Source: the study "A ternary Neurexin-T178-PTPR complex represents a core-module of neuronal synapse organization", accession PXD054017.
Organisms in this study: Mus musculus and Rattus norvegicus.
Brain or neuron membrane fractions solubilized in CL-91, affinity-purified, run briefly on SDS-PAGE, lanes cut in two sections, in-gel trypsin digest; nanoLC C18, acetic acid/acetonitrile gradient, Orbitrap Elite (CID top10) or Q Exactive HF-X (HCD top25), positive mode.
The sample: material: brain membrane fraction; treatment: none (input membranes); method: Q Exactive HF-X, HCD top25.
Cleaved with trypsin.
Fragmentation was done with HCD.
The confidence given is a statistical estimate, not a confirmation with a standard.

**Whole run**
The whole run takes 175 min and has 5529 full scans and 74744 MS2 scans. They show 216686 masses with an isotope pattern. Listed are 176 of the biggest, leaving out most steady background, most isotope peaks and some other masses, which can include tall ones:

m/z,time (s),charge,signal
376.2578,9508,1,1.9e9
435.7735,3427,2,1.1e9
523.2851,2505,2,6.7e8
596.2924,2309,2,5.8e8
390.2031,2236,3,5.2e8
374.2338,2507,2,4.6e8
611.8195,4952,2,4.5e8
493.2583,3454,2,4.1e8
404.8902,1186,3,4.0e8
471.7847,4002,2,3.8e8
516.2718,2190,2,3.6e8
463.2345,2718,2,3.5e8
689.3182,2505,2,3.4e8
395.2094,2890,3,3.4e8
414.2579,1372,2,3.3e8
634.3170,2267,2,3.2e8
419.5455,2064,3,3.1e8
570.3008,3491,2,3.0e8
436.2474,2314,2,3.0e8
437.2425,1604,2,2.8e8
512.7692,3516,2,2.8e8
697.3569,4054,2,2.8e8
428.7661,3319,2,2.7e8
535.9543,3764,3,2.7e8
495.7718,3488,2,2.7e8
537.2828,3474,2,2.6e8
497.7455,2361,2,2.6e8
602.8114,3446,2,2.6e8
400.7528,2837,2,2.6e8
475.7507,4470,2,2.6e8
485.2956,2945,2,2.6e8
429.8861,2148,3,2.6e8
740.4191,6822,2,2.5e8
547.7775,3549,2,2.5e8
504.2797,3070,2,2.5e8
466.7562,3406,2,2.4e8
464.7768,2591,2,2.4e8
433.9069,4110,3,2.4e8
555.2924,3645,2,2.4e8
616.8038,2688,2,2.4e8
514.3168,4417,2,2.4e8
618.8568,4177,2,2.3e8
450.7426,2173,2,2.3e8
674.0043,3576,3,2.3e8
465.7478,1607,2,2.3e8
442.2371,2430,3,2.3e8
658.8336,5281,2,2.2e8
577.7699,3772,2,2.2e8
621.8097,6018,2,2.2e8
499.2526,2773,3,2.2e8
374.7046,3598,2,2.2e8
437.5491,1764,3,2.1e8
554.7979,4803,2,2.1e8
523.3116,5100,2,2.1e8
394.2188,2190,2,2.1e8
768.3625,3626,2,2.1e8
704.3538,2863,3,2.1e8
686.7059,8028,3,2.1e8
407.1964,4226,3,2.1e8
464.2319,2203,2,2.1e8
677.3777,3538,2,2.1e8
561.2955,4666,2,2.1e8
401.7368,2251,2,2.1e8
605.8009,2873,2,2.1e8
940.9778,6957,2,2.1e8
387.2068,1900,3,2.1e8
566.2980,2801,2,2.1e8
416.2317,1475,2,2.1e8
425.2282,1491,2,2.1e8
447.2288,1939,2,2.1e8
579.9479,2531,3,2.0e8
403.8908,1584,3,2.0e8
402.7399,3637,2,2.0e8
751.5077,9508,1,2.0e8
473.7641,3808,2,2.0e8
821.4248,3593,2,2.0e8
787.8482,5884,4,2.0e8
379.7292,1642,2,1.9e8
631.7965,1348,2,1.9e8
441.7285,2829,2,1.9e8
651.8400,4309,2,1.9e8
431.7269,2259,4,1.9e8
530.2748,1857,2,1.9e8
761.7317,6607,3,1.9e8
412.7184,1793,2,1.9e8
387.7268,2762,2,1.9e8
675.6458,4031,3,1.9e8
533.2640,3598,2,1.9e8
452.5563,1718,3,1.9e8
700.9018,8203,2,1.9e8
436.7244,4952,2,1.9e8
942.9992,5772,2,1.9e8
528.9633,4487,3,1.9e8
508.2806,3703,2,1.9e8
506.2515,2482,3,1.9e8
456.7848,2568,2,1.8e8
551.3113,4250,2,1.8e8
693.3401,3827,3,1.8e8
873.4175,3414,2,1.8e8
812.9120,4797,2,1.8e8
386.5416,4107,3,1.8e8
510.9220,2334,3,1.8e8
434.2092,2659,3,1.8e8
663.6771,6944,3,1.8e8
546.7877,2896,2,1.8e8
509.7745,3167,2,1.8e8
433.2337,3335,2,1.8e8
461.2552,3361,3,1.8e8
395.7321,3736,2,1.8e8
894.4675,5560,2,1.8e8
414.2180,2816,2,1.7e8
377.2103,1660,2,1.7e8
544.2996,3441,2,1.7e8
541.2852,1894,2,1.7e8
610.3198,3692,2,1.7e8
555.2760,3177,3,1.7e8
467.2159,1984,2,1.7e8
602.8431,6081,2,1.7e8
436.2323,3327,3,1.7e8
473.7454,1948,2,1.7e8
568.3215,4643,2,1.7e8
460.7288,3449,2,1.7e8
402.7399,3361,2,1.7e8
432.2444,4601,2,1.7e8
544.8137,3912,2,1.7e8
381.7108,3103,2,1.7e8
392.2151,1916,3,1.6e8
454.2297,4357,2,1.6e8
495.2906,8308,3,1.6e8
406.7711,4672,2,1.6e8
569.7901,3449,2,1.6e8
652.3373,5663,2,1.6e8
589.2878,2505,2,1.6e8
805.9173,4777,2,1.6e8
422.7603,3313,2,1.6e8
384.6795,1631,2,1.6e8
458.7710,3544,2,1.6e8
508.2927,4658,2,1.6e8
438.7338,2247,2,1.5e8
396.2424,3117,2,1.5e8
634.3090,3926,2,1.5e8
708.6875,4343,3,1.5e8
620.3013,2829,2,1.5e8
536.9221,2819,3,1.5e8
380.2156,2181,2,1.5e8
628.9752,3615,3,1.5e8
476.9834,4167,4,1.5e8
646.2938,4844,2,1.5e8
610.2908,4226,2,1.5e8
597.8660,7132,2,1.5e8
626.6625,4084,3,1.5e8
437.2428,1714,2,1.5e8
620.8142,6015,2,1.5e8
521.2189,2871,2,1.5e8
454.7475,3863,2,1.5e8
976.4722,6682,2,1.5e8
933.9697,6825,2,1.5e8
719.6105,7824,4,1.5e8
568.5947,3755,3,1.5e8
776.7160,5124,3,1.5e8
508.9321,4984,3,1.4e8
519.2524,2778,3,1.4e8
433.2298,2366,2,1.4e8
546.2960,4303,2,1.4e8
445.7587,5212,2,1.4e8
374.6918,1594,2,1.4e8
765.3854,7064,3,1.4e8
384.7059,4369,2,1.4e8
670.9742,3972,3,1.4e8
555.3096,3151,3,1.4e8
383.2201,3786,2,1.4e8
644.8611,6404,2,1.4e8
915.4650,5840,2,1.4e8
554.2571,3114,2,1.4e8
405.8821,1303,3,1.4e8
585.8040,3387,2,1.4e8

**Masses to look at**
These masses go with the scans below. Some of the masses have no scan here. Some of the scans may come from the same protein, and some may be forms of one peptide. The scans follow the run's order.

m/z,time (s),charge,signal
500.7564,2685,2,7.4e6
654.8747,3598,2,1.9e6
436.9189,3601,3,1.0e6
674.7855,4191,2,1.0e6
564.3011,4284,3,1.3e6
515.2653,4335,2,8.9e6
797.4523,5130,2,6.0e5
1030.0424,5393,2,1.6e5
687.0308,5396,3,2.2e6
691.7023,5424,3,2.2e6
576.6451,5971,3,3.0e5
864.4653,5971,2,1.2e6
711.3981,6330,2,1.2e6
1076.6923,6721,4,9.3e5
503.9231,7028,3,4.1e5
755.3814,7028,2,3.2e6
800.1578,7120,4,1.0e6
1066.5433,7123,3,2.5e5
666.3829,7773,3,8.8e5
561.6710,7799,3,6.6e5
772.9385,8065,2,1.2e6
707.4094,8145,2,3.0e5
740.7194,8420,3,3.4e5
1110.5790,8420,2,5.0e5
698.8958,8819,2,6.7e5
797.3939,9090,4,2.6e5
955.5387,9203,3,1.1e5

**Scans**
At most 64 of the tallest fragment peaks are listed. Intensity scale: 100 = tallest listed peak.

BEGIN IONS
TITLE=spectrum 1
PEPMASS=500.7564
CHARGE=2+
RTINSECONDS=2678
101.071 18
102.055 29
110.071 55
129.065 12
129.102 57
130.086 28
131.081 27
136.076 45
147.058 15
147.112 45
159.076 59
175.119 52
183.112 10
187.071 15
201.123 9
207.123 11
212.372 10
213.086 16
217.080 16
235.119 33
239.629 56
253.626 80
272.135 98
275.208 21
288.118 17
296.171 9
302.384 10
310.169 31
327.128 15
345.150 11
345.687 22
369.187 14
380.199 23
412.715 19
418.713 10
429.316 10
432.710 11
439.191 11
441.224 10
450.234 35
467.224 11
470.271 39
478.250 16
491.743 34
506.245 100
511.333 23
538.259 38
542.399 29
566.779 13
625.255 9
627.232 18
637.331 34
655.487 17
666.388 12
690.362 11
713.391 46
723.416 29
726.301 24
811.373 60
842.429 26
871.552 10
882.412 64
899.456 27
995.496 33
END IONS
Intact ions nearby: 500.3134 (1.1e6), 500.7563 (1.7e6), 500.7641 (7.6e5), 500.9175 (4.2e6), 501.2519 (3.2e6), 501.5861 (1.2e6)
Putative peptide: unassigned

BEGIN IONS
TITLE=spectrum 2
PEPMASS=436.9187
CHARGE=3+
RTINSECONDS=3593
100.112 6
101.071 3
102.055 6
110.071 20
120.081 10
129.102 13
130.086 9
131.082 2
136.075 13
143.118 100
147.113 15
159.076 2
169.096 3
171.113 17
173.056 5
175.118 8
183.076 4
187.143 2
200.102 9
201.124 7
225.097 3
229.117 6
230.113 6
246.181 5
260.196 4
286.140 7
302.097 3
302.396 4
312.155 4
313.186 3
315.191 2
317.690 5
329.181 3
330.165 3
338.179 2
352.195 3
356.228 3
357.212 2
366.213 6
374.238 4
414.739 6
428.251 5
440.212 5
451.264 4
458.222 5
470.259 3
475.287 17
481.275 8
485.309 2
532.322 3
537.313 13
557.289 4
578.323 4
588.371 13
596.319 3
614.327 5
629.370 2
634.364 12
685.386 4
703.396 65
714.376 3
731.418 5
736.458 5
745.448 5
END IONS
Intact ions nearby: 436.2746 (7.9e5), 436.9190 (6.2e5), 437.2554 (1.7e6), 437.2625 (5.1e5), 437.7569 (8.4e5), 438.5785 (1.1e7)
Putative peptide: AQLPAPPPPAPPR
Certainty: 0.99
Matched peaks:
- y1 +R, 175.118
- y5, 537.313
- y6 +P, 634.364
- y6^2, 317.690
- y7 +P, 731.418
- y7^2, 366.213
- y8^2 +P, 414.739
- b2 +AQ, 200.102
- b3 +L, 313.186
- b5 +PA, 481.275
- b6 +P, 578.323
- y3-NH3, 352.195
- b2-NH3, 183.076
- imm. Q, 101.071

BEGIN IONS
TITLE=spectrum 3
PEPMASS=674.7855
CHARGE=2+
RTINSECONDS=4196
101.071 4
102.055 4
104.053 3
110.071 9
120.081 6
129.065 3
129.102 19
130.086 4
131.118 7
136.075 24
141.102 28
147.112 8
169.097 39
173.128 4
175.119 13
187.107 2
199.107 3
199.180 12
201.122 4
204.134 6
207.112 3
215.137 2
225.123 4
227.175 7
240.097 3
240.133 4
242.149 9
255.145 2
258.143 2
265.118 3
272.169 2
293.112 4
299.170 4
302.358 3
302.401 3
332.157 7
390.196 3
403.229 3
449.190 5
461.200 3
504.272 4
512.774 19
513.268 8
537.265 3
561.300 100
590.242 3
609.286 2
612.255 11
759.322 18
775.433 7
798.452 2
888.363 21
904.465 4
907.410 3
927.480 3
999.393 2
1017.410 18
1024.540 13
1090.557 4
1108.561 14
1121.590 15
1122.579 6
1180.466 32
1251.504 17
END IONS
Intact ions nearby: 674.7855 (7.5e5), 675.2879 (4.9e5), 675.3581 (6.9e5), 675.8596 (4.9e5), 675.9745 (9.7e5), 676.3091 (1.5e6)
Putative peptide: PAYEEFYNC(+57.02)R
Certainty: 0.99
Matched peaks:
- y1 +R, 175.119
- y3 +NC(+57.02), 449.190
- y4 +Y, 612.255
- y5 +F, 759.322
- y6 +E, 888.363
- y7 +E, 1017.410
- y8 +Y, 1180.466
- y9 +A, 1251.504
- b2 +PA, 169.097
- b3 +Y, 332.157
- b4 +E, 461.200
- b5 +E, 590.242
- y7-H2O, 999.393
- a2, 141.102
- internal YE-CO, 265.118
- internal YE, 293.112
- imm. E, 102.055
- imm. F, 120.081
- imm. Y, 136.075

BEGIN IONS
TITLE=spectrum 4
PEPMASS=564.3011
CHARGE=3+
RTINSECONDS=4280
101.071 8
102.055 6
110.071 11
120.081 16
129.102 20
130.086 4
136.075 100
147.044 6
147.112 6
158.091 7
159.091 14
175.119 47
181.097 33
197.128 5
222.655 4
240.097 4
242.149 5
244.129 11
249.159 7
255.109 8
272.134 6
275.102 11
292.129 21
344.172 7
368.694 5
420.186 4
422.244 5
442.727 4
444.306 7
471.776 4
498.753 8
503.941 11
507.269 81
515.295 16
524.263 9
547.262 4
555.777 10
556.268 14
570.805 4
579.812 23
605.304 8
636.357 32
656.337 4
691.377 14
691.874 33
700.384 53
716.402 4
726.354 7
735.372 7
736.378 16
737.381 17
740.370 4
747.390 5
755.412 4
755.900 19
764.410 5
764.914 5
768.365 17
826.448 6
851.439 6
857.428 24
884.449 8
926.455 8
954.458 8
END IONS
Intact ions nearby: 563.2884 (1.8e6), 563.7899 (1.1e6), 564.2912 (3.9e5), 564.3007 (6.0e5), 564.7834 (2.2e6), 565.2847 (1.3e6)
Putative peptide: unknown
Seems to contain ions of: DRGYIYWR/2 at m/z 564.78, with y1 175.119, b2 272.134, y3 524.263, b5 605.304, b6 768.365, y6 857.428, b7 954.458

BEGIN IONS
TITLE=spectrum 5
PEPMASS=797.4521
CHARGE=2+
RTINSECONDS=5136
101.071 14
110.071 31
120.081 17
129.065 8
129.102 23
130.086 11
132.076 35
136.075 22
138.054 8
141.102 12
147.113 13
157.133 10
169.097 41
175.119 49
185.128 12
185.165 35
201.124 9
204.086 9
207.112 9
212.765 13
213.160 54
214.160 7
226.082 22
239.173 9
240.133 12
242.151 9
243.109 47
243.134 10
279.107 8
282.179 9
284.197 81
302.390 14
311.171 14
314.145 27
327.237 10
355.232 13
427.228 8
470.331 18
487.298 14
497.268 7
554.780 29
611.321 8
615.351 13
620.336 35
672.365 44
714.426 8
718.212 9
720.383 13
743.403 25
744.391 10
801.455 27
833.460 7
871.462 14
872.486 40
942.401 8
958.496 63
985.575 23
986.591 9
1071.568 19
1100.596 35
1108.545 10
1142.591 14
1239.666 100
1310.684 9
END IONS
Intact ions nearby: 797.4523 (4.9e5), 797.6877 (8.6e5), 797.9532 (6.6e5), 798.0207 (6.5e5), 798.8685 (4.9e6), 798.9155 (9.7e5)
Putative peptide: VLAAPAISQAPEALSR
Certainty: 0.99
Matched peaks:
- y1 +R, 175.119
- y6, 672.365
- y7 +A, 743.403
- y8 +Q, 871.462
- y9 +S, 958.496
- y10 +I, 1071.568
- y12 +PA, 1239.666
- y12^2, 620.336
- b2 +VL, 213.160
- b3 +A, 284.197
- b4 +A, 355.232
- y8-H2O^2, 427.228
- a2, 185.165
- a4, 327.237
- internal AP-CO, 141.102
- internal LA-CO, 157.133
- internal AP, 169.097
- internal LA, 185.128
- internal IS, 201.124
- internal AAP, 240.133
- internal PAI, 282.179
- internal AAPA, 311.171
- internal PAISQ, 497.268
- imm. Q, 101.071
- b2+i, 214.160

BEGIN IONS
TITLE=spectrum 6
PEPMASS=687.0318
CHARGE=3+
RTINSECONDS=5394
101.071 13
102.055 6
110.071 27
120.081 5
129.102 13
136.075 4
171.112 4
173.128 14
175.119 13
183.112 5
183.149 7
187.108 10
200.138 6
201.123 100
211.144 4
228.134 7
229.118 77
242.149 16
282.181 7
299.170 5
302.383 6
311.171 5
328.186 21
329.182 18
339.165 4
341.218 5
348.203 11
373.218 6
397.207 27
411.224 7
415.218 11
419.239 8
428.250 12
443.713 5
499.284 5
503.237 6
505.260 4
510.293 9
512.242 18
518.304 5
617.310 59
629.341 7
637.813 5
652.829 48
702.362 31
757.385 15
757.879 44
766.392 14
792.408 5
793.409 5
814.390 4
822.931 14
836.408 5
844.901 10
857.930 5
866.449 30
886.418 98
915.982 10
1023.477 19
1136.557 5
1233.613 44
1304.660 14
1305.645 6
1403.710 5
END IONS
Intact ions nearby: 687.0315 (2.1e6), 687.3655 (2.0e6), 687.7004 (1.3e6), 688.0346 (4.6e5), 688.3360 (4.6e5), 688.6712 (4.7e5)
Putative peptide: DIVSLQVAPLHPC(+57.02)QQPTR
Certainty: 0.99
Matched peaks:
- y1 +R, 175.119
- y3 +PT, 373.218
- y5 +QQ, 629.341
- y7 +PC(+57.02), 886.418
- y7^2, 443.713
- y8 +H, 1023.477
- y8^2, 512.242
- y9 +L, 1136.557
- y10 +P, 1233.613
- y10^2, 617.310
- y11 +A, 1304.660
- y11^2, 652.829
- y12 +V, 1403.710
- y12^2, 702.362
- y13^2 +Q, 766.392
- y14^2 +L, 822.931
- y15^2 +S, 866.449
- y16^2 +V, 915.982
- b2 +DI, 229.118
- b3 +V, 328.186
- b4 +S, 415.218
- y8-H2O^2, 503.237
- y13-H2O^2, 757.385
- y13-NH3^2, 757.879
- y15-NH3^2, 857.930
- b4-H2O, 397.207
- b5-H2O, 510.293
- a2, 201.123
- internal VA, 171.112
- internal PL-CO, 183.149
- internal VS, 187.108
- internal QV-CO, 200.138
- internal PL, 211.144
- internal QV, 228.134
- internal LQ, 242.149
- internal APL, 282.181
- internal QVA, 299.170
- internal SLQ-H2O, 311.171
- internal SLQ, 329.182
- internal LQV, 341.218
- internal PLH, 348.203
- internal APLH, 419.239
- internal VSLQ, 428.250
- imm. Q, 101.071
- imm. H, 110.071
- y11+i, 1305.645

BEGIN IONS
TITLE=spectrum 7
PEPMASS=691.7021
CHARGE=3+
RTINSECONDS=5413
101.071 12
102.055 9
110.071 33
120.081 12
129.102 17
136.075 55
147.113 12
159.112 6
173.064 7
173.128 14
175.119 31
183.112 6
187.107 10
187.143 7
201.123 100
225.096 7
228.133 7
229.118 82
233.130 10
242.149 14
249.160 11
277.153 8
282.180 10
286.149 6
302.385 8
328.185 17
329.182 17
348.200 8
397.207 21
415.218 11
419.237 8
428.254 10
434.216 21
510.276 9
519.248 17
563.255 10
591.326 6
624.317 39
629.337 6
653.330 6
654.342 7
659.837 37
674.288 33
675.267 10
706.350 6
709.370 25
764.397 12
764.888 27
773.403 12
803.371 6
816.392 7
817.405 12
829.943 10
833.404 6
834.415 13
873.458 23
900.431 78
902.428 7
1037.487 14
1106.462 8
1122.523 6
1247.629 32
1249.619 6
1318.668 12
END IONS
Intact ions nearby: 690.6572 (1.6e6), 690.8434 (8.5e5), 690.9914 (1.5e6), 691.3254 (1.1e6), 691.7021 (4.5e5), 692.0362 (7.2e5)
Against scan 6, this peptide measures about 14.01 Da heavier. Shared peaks include scan 6's b2, b3, b4, y1 and y5. Shifted by that mass, divided by the ion's charge: that scan's y7 to 900.431, y8 to 1037.487, y8^2 to 519.248, y10 to 1247.629, y10^2 to 624.317.
Putative peptide: DIVSLQVAPLHPC(+71.04)QQPTR
Certainty: 0.75
Next best: another sequence or form (prob. 0.25)
Matched peaks:
- y1 +R, 175.119
- y5, 629.337
- y7 +PC(+71.04), 900.431
- y8 +H, 1037.487
- y8^2, 519.248
- y10 +PL, 1247.629
- y10^2, 624.317
- y11 +A, 1318.668
- y11^2, 659.837
- y12^2 +V, 709.370
- y13^2 +Q, 773.403
- y14^2 +L, 829.943
- y15^2 +S, 873.458
- b2 +DI, 229.118
- b3 +V, 328.185
- b4 +S, 415.218
- y13-H2O^2, 764.397
- y13-NH3^2, 764.888
- b4-H2O, 397.207
- a2, 201.123
- internal VS-CO, 159.112
- internal VS, 187.107
- internal QV, 228.133
- internal LQ, 242.149
- internal APL, 282.180
- internal SLQ, 329.182
- internal PLH, 348.200
- internal APLH, 419.237
- internal VSLQ, 428.254
- imm. Q, 101.071
- imm. H, 110.071

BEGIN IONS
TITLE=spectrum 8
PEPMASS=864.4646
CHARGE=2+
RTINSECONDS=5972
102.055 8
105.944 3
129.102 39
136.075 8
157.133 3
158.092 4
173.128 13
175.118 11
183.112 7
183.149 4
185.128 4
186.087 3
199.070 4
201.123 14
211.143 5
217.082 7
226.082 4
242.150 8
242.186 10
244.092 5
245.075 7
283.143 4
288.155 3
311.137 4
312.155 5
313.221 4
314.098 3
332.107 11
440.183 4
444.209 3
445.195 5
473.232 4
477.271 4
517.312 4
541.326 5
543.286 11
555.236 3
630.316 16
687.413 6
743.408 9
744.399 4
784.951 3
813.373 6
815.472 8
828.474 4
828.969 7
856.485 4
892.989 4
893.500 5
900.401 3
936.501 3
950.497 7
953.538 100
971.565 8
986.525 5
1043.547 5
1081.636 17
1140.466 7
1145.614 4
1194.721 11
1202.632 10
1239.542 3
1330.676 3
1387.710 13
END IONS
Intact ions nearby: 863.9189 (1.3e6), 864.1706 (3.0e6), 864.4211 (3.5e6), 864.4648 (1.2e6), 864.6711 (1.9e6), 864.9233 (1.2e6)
Putative peptide: ALGVGGAGC(+71.04)GVQGLASLAR
Certainty: 0.90
Matched peaks:
- y1 +R, 175.118
- y5, 517.312
- y7 +GL, 687.413
- y8 +Q, 815.472
- y10 +GV, 971.565
- y11 +C(+71.04), 1145.614
- y12 +G, 1202.632
- y14 +GA, 1330.676
- y15 +G, 1387.710
- b2 +AL, 185.128
- b3 +G, 242.150
- y1-NH3, 158.092
- a2, 157.133
- internal GGA, 186.087

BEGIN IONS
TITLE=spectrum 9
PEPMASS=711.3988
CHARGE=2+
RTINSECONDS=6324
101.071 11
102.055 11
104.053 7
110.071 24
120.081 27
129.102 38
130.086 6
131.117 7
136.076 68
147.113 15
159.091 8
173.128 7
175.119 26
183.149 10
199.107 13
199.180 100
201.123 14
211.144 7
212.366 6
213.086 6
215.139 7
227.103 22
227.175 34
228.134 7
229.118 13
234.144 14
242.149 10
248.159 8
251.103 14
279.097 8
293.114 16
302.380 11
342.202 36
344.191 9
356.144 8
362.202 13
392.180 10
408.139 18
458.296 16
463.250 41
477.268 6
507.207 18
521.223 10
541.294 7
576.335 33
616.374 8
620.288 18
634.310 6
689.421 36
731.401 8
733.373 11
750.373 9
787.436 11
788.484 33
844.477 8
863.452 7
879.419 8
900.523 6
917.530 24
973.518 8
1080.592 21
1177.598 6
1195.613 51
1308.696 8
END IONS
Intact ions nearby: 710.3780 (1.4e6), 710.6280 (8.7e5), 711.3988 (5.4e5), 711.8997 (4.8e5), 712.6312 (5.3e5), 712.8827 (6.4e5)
Putative peptide: ILDYEVILTQSK
Certainty: 0.99
Matched peaks:
- y1 +K, 147.113
- y2 +S, 234.144
- y3 +Q, 362.202
- y4 +T, 463.250
- y5 +L, 576.335
- y6 +I, 689.421
- y7 +V, 788.484
- y8 +E, 917.530
- y9 +Y, 1080.592
- y10 +D, 1195.613
- y11 +L, 1308.696
- b2 +IL, 227.175
- b3 +D, 342.202
- b5 +YE, 634.310
- b6 +V, 733.373
- y1-H2O, 129.102
- y1-NH3, 130.086
- y3-H2O, 344.191
- y10-H2O, 1177.598
- a2, 199.180
- internal LD-CO, 201.123
- internal LT, 215.139
- internal LD, 229.118
- internal DY-CO, 251.103
- internal DY, 279.097
- internal YE, 293.114
- internal LDY, 392.180
- internal DYE, 408.139
- internal DYEV, 507.207
- internal LDYE, 521.223
- imm. Q, 101.071
- imm. E, 102.055
- imm. Y, 136.076

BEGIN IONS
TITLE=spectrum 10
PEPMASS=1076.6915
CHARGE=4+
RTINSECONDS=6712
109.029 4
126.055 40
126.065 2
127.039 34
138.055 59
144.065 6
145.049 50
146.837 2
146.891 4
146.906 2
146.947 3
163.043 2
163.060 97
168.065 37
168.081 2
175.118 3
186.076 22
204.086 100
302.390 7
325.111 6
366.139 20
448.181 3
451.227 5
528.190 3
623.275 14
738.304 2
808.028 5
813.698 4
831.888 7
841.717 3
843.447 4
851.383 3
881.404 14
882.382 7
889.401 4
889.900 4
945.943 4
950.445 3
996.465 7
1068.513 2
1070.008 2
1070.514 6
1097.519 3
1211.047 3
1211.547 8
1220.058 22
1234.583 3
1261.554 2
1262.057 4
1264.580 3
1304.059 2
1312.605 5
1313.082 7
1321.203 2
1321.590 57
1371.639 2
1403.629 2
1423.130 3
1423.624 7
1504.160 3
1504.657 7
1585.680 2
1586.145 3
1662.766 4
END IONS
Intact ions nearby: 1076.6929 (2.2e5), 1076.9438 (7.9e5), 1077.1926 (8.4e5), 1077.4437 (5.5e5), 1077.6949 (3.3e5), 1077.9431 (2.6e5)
Putative peptide: no confident match

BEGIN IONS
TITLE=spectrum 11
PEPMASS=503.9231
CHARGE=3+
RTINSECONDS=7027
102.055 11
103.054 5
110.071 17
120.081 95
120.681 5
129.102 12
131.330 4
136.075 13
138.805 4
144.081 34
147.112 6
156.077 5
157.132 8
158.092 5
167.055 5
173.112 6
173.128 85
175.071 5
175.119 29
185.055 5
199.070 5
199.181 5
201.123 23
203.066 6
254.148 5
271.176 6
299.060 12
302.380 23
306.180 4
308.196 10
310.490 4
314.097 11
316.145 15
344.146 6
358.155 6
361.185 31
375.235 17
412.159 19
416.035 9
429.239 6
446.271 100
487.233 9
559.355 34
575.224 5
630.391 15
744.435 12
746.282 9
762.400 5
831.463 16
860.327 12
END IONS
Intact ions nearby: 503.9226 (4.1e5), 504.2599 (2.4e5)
Putative peptide: SIDSEFSNAIASIR
Certainty: 0.99
Matched peaks:
- y1 +R, 175.119
- y3 +SI, 375.235
- y4 +A, 446.271
- y5 +I, 559.355
- y6 +A, 630.391
- y7 +N, 744.435
- y8 +S, 831.463
- b2 +SI, 201.123
- y1-NH3, 158.092
- y2-NH3, 271.176
- a2, 173.128
- internal DS-CO, 175.071
- internal DS-H2O, 185.055
- internal DS, 203.066
- internal IDS, 316.145
- imm. E, 102.055
- imm. F, 120.081

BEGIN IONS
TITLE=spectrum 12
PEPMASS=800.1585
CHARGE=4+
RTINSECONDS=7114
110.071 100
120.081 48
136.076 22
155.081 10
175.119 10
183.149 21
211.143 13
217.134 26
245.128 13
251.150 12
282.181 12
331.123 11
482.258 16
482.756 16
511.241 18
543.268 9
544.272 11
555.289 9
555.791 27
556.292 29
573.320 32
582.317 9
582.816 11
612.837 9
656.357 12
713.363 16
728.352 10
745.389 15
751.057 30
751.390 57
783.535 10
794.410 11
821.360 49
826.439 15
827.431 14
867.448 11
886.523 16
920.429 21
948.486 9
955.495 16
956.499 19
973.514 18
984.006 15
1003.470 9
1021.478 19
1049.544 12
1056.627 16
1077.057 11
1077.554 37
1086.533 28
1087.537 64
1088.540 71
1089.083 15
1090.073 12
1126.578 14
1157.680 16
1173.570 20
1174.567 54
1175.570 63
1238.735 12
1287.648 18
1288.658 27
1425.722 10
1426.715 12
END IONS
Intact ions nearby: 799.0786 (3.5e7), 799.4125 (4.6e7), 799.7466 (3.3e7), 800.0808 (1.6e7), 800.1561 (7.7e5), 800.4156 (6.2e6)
Putative peptide: SRPAMYDVTPIAYEDYSPDDKPLVTLIK
Certainty: 0.90
Matched peaks:
- y7, 783.535
- y11, 1238.735
- y16^2, 948.486
- y17^2 +A, 984.006
- y19^2 +PI, 1089.083
- b5, 543.268
- b7 +YD, 821.360
- b8 +V, 920.429
- b9 +T, 1021.478
- b9^2, 511.241
- b9-H2O, 1003.470
- imm. Y, 136.076

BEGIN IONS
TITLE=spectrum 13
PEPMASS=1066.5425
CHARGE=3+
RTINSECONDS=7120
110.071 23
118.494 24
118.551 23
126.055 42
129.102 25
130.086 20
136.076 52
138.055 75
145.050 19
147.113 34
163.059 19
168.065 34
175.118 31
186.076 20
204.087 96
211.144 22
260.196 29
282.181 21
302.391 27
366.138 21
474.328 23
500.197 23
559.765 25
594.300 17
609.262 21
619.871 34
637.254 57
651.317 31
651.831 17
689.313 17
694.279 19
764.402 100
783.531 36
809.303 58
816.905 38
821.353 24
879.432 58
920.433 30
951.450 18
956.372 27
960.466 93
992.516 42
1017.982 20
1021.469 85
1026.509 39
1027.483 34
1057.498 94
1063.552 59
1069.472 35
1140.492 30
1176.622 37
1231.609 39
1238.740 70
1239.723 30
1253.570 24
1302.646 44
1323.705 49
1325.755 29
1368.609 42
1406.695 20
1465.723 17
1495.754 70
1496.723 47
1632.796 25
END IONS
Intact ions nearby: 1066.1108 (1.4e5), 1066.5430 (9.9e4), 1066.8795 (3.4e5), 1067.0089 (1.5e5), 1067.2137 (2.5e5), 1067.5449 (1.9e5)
The same neutral mass as scan 12, in a different charge state and at about the same time. The peaks in common include scan 12's b7, b8, b9, y7 and y11.
Putative peptide: SRPAMYDVTPIAYEDYSPDDKPLVTLIK
Certainty: 0.90
Matched peaks:
- y1 +K, 147.113
- y2 +I, 260.196
- y4 +TL, 474.328
- y7 +PLV, 783.531
- y11, 1238.740
- y11^2, 619.871
- y12 +S, 1325.755
- b7, 821.353
- b8 +V, 920.433
- b9 +T, 1021.469
- b10^2 +P, 559.765
- b11 +I, 1231.609
- b12 +A, 1302.646
- b12^2, 651.831
- b13 +Y, 1465.723
- y1-H2O, 129.102
- y1-NH3, 130.086
- b6-NH3, 689.313
- internal PIA, 282.181
- imm. Y, 136.076
- y11+i, 1239.723

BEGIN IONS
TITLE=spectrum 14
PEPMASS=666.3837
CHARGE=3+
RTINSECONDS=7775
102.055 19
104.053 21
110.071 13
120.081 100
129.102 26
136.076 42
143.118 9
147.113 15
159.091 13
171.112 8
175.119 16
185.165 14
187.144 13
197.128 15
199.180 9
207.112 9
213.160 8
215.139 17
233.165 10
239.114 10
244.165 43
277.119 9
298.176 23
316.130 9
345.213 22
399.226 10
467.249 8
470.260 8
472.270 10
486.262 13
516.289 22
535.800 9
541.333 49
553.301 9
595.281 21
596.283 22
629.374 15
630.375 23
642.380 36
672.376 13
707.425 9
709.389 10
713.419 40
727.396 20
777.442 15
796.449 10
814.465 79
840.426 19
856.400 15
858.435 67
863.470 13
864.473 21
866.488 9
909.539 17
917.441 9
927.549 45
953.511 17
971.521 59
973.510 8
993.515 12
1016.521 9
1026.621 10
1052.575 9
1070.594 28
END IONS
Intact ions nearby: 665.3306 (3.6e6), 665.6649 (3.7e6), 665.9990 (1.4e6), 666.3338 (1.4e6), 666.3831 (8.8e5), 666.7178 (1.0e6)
Putative peptide: EGLKGLEMLVLTATPVTPK
Certainty: 0.99
Matched peaks:
- y1 +K, 147.113
- y2 +P, 244.165
- y3 +T, 345.213
- y5 +PV, 541.333
- y6 +T, 642.380
- y7 +A, 713.419
- y8 +T, 814.465
- y9 +L, 927.549
- y10 +V, 1026.621
- b7, 727.396
- b8 +M, 858.435
- b9 +L, 971.521
- b9^2, 486.262
- b10 +V, 1070.594
- b10^2, 535.800
- b15^2, 777.442
- y1-H2O, 129.102
- y8-H2O, 796.449
- y8-NH3^2, 399.226
- y9-H2O, 909.539
- b7-H2O, 709.389
- b8-H2O, 840.426
- b9-H2O, 953.511
- b10-H2O, 1052.575
- a1, 102.055
- internal GL-CO, 143.118
- internal GL, 171.112
- internal LV-CO, 185.165
- internal LT-CO, 187.144
- internal PV, 197.128
- internal LV, 213.160
- internal LT, 215.139
- internal TPV, 298.176
- imm. M, 104.053
Probably mixed in: THNLEPYFESFINNLR/3 at m/z 665.33, with y1 175.119, b2 239.114, y4 516.289, b5 595.281, y5 629.374, y7 863.470

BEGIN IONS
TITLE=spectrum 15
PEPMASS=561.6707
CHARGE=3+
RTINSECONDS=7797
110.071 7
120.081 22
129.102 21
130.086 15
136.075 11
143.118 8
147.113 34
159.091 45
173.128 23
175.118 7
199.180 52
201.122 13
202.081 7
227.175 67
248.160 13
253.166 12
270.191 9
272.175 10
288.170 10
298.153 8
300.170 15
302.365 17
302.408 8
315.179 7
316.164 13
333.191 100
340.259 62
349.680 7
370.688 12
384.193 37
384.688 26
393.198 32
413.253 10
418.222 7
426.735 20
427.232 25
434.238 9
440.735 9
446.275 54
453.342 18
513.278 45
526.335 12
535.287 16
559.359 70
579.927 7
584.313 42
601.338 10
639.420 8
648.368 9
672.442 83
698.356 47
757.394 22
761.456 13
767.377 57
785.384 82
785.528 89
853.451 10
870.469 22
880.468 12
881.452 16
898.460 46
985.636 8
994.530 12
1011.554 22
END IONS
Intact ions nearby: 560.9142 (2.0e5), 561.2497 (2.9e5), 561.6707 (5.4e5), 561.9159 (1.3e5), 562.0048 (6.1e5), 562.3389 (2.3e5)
Putative peptide: IRQDANSLLILLWK
Certainty: 0.99
Matched peaks:
- y1 +K, 147.113
- y2 +W, 333.191
- y3 +L, 446.275
- y4 +L, 559.359
- y5 +I, 672.442
- y6 +L, 785.528
- y8 +SL, 985.636
- b2 +IR, 270.191
- b4 +QD, 513.278
- b5 +A, 584.313
- b6 +N, 698.356
- b6^2, 349.680
- b7 +S, 785.384
- b7^2, 393.198
- b9 +LL, 1011.554
- y1-H2O, 129.102
- y1-NH3, 130.086
- y2-H2O, 315.179
- y2-NH3, 316.164
- b2-NH3, 253.166
- b7-H2O, 767.377
- b7-H2O^2, 384.193
- b7-NH3^2, 384.688
- b8-H2O, 880.468
- b8-NH3, 881.452
- b8-H2O^2, 440.735
- b9-NH3, 994.530
- a7, 757.394
- internal SL-CO, 173.128
- internal LL-CO, 199.180
- internal SL, 201.122
- internal NS, 202.081
- internal LL, 227.175
- internal LW-CO, 272.175
- internal LW, 300.170
- internal LLI, 340.259
- internal LLW, 413.253
- internal LLIL, 453.342
- internal ILLW, 526.335
- imm. W, 159.091

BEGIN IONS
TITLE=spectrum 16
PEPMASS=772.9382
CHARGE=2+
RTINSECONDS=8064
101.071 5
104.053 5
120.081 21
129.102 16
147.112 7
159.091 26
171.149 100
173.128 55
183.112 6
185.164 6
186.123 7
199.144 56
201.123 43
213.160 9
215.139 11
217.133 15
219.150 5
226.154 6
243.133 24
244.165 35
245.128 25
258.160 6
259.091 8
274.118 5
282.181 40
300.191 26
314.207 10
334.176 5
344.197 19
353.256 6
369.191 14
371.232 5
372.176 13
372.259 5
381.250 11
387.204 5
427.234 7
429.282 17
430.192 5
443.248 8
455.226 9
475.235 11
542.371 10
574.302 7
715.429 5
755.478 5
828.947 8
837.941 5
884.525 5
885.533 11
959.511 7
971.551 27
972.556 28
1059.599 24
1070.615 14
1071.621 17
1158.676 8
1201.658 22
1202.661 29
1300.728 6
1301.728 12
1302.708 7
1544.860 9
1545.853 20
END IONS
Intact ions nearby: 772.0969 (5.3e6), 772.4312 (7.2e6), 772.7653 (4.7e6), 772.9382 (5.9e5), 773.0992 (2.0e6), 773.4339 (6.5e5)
Putative peptide: LSWVSSGLGGLLDLK
Certainty: 0.95
Matched peaks:
- y1 +K, 147.112
- y7, 715.429
- y9 +GL, 885.533
- y10 +S, 972.556
- y11 +S, 1059.599
- y12 +V, 1158.676
- b2 +LS, 201.123
- b3 +W, 387.204
- y1-H2O, 129.102
- b2-H2O, 183.112
- b3-H2O, 369.191
- a2, 173.128
- imm. W, 159.091
Probably mixed in: VVTVLEEPFVMVSENVLGKPK/3 at m/z 772.10, with b2 199.144, y2 244.165, b3 300.191, y3 372.259, y4 429.282, y5 542.371, y7 755.478, y8 884.525, y9 971.551, y10 1070.615, y11 1201.658, y12 1300.728, y14 1544.860

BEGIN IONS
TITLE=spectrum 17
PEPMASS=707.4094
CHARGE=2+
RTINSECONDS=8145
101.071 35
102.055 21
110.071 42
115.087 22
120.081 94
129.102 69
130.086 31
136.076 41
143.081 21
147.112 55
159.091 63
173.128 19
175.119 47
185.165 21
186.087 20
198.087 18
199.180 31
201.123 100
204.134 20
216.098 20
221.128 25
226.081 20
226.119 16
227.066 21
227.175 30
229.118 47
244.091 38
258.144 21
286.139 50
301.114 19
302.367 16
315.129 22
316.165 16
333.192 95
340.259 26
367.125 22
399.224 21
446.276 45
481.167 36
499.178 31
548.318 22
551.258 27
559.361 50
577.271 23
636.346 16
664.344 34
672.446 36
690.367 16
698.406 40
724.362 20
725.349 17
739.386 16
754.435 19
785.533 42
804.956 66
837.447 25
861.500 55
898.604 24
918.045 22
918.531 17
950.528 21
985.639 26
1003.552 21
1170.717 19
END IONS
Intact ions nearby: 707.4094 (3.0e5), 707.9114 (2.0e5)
Against scan 15, this peptide measures about 269.19 Da lighter. Shared peaks include scan 15's y1, y2, y3, y4, y5, y6 and y8. Moved by the same mass: scan 15's b4 to 244.091 (b2 here), b5 to 315.129 (b3 here).
Putative peptide: QDANSLLILLWK
Certainty: 0.99
Matched peaks:
- y1 +K, 147.112
- y2 +W, 333.192
- y3 +L, 446.276
- y4 +L, 559.361
- y5 +I, 672.446
- y6 +L, 785.533
- y7 +L, 898.604
- y8 +S, 985.639
- y10 +AN, 1170.717
- b2 +QD, 244.091
- b3 +A, 315.129
- y1-H2O, 129.102
- y1-NH3, 130.086
- y2-NH3, 316.165
- b2-H2O, 226.081
- b2-NH3, 227.066
- b5-NH3, 499.178
- b7-H2O, 724.362
- b7-NH3, 725.349
- b8-H2O, 837.447
- b9-H2O, 950.528
- a1, 101.071
- a2, 216.098
- p-H2O^2, 698.406
- internal DAN, 301.114
- internal LLI, 340.259
- imm. W, 159.091

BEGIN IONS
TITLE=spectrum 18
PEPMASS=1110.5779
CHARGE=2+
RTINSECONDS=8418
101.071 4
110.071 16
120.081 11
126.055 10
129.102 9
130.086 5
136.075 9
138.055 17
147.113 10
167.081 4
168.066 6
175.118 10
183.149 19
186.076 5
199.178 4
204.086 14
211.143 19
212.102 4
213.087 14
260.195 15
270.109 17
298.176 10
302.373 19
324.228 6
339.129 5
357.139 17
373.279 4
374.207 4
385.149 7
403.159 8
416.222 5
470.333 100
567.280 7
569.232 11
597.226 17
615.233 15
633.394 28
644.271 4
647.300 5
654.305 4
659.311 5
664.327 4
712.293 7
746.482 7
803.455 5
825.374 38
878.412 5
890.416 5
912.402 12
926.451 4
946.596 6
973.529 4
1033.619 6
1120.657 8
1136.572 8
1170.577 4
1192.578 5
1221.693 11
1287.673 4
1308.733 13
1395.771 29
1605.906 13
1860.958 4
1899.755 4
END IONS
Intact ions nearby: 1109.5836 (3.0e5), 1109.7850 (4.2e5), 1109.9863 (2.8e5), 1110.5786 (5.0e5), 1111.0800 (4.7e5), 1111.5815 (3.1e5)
Putative peptide: (-17.03)-QFSGPDPLSSTSSSLLYPLIK
Certainty: 0.99
Matched peaks:
- y1 +K, 147.113
- y2 +I, 260.195
- y3 +L, 373.279
- y4 +P, 470.333
- y5 +Y, 633.394
- y6 +L, 746.482
- y8 +SL, 946.596
- y9 +S, 1033.619
- y10 +S, 1120.657
- y11 +T, 1221.693
- y12 +S, 1308.733
- y13 +S, 1395.771
- y15 +PL, 1605.906
- y15^2, 803.455
- b4, 403.159
- b6 +PD, 615.233
- b7 +P, 712.293
- b8 +L, 825.374
- b9 +S, 912.402
- y1-H2O, 129.102
- y1-NH3, 130.086
- b4-H2O, 385.149
- b6-H2O, 597.226
- internal PL-CO, 183.149
- internal PL, 211.143
- internal PD, 213.087
- internal GPD, 270.109
- internal PLS, 298.176
- internal PLI, 324.228
- internal SGPD, 357.139
- internal LYP, 374.207
- imm. Q, 101.071
- imm. F, 120.081
- imm. Y, 136.075

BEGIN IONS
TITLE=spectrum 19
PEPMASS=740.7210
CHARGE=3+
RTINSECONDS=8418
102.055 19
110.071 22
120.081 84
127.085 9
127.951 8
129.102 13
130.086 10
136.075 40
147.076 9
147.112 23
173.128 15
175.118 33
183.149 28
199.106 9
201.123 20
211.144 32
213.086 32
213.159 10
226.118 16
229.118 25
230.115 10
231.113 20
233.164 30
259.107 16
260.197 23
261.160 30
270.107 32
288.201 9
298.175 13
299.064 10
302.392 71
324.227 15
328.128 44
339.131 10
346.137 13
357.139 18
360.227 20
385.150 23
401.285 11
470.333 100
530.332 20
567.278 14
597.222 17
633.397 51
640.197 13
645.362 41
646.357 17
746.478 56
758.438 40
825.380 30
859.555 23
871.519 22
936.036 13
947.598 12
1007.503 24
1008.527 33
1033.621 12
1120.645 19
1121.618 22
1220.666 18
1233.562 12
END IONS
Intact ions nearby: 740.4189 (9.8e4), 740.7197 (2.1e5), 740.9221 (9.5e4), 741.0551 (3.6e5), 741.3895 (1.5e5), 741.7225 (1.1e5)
Same neutral mass as scan 18, in a different charge state and at about the same time. Shared peaks include that scan's b8, y1, y2, y4, y5, y6, y9 and y10.
Putative peptide: (-17.03)-QFSGPDPLSSTSSSLLYPLIK
Certainty: 0.99
Matched peaks:
- y1 +K, 147.112
- y2 +I, 260.197
- y4 +PL, 470.333
- y5 +Y, 633.397
- y6 +L, 746.478
- y7 +L, 859.555
- y9 +SS, 1033.621
- y10 +S, 1120.645
- b2 +(-17.03)-QF, 259.107
- b3 +S, 346.137
- b8, 825.380
- y1-H2O, 129.102
- y1-NH3, 130.086
- y12-NH3^2, 646.357
- b3-H2O, 328.128
- b4-H2O, 385.150
- b6-H2O, 597.222
- a2, 231.113
- internal LS-CO, 173.128
- internal PL-CO, 183.149
- internal LS, 201.123
- internal PL, 211.144
- internal PD, 213.086
- internal GPD, 270.107
- internal PLS, 298.175
- internal PLI, 324.227
- internal SGPD, 357.139
- imm. F, 120.081
- imm. Y, 136.075

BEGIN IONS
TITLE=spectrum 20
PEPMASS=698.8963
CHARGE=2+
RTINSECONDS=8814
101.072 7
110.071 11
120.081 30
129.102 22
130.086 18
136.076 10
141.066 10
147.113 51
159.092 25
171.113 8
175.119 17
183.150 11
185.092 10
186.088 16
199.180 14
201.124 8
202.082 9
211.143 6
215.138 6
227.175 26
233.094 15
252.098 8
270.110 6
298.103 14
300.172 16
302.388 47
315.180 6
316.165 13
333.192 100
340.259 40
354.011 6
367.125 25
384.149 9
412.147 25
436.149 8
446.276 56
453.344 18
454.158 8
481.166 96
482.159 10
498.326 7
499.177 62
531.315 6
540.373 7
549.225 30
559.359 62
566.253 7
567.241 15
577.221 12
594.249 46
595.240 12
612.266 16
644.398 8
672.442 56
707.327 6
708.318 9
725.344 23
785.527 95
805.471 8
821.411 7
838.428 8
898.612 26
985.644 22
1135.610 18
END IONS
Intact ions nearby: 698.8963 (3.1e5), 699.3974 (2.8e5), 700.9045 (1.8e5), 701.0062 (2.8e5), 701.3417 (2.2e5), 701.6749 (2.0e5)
Compared with scan 17, this peptide measures about 17.03 Da lighter. Recurring here: that scan's y1, y2, y3, y4, y5, y6, y7 and y8. Moved by the same mass: scan 17's b3 to 298.103.
Putative peptide: (-17.03)-QDANSLLILLWK
Certainty: 0.99
Matched peaks:
- y1 +K, 147.113
- y2 +W, 333.192
- y3 +L, 446.276
- y4 +L, 559.359
- y5 +I, 672.442
- y6 +L, 785.527
- y7 +L, 898.612
- y8 +S, 985.644
- b3 +(-17.03)-QDA, 298.103
- b4 +N, 412.147
- b5 +S, 499.177
- b6 +L, 612.266
- b7 +L, 725.344
- b8 +I, 838.428
- y1-H2O, 129.102
- y1-NH3, 130.086
- y2-H2O, 315.180
- y2-NH3, 316.165
- b5-H2O, 481.166
- b6-H2O, 594.249
- b6-NH3, 595.240
- b7-NH3, 708.318
- a3, 270.110
- a4, 384.149
- internal AN, 186.088
- internal LL-CO, 199.180
- internal SL, 201.124
- internal NS, 202.082
- internal LL, 227.175
- internal LW, 300.172
- internal LLI, 340.259
- internal LLIL, 453.344
- imm. Q, 101.072
- imm. W, 159.092

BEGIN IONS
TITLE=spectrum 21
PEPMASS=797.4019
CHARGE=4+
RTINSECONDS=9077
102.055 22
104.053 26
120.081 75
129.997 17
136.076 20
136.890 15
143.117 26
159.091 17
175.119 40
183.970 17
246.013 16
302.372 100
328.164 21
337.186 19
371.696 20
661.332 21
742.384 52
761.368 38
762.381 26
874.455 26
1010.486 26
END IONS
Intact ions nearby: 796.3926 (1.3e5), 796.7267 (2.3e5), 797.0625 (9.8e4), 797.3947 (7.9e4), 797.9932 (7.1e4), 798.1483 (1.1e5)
Putative peptide: no reliable match

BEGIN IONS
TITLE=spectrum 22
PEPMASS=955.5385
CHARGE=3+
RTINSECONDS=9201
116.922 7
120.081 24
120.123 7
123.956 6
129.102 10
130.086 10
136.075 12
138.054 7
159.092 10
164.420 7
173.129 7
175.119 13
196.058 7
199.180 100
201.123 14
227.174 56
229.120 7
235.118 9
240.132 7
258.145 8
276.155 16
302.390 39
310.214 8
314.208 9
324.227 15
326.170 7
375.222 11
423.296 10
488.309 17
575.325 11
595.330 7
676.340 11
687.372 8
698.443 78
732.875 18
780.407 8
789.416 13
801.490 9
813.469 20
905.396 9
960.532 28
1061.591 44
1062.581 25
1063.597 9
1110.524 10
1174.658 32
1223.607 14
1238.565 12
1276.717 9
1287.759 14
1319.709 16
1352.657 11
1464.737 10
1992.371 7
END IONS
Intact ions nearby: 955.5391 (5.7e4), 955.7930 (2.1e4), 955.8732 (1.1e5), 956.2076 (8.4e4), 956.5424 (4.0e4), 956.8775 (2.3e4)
Putative peptide: LLSDSTC(+57.02)LPHVIQLLLTFDPILVEK
Certainty: 0.90
Matched peaks:
- y2 +EK, 276.155
- y3 +V, 375.222
- y4 +L, 488.309
- y6 +PI, 698.443
- y7 +D, 813.469
- y8 +F, 960.532
- y9 +T, 1061.591
- y10 +L, 1174.658
- y11 +L, 1287.759
- y23^2, 1319.709
- b2 +LL, 227.174
- b3 +S, 314.208
- b11, 1223.607
- b13 +IQ, 1464.737
- b13^2, 732.875
- b14^2 +L, 789.416
- y1-H2O, 129.102
- y1-NH3, 130.086
- y2-H2O, 258.145
- b14-H2O^2, 780.407
- a2, 199.180
- internal LS-CO, 173.129
- internal LS, 201.123
- internal VE, 229.120
- internal PH, 235.118
- internal PIL, 324.227
- internal DPI, 326.170
- internal PILV, 423.296
- internal PHVIQ, 575.325
- imm. F, 120.081
- y9+i, 1062.581
- y9+2i, 1063.597

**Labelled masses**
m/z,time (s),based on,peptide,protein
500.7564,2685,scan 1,unknown,-
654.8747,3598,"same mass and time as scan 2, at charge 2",AQLPAPPPPAPPR,Fam171a2
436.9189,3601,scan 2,AQLPAPPPPAPPR,Fam171a2
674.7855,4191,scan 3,PAYEEFYNC(+57.02)R,Dner
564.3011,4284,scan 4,unknown,-
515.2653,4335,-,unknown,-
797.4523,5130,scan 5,VLAAPAISQAPEALSR,Igdcc4
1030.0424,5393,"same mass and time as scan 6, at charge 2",DIVSLQVAPLHPC(+57.02)QQPTR,Fbxo41
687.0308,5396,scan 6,DIVSLQVAPLHPC(+57.02)QQPTR,Fbxo41
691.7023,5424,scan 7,DIVSLQVAPLHPC(+71.04)QQPTR (uncertain),"Fbxo41, if the peptide is right"
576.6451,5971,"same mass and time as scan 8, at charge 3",ALGVGGAGC(+71.04)GVQGLASLAR,Fbxo41
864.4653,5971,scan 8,ALGVGGAGC(+71.04)GVQGLASLAR,Fbxo41
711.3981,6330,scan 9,ILDYEVILTQSK,Il6st
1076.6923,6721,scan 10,unknown,-
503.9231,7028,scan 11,SIDSEFSNAIASIR,Dner
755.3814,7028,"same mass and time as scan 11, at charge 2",SIDSEFSNAIASIR,Dner
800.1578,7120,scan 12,SRPAMYDVTPIAYEDYSPDDKPLVTLIK,Dner
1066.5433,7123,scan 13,SRPAMYDVTPIAYEDYSPDDKPLVTLIK,Dner
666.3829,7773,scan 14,EGLKGLEMLVLTATPVTPK,Fbxo41
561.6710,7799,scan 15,IRQDANSLLILLWK,Dner
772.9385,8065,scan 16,LSWVSSGLGGLLDLK,Il6st
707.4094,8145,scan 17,QDANSLLILLWK,Dner
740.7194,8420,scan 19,(-17.03)-QFSGPDPLSSTSSSLLYPLIK,Bmpr2
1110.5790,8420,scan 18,(-17.03)-QFSGPDPLSSTSSSLLYPLIK,Bmpr2
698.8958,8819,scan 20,(-17.03)-QDANSLLILLWK,Dner
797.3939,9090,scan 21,unknown,-
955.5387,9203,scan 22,LLSDSTC(+57.02)LPHVIQLLLTFDPILVEK,Dnajc13

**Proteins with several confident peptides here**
- Scans 3, 11, 12, 13, 15, 17 and 20: 5 peptides of Delta and Notch-like epidermal growth factor-related receptor (Dner, Q8JZM4). These scans cover residues 228-241, 675-698 and 706-733 of its 737 residues.
- Scans 6, 8 and 14: 3 peptides of F-box only protein 41 (Fbxo41, Q6NS60). These scans cover residues 710-727, 745-763 and 790-808 of its 873 residues. Scan 7 may belong here too.
- Scans 9 and 16: 2 peptides of Interleukin-6 receptor subunit beta (Il6st, Q00560). These scans cover residues 240-254 and 361-372 of its 917 residues.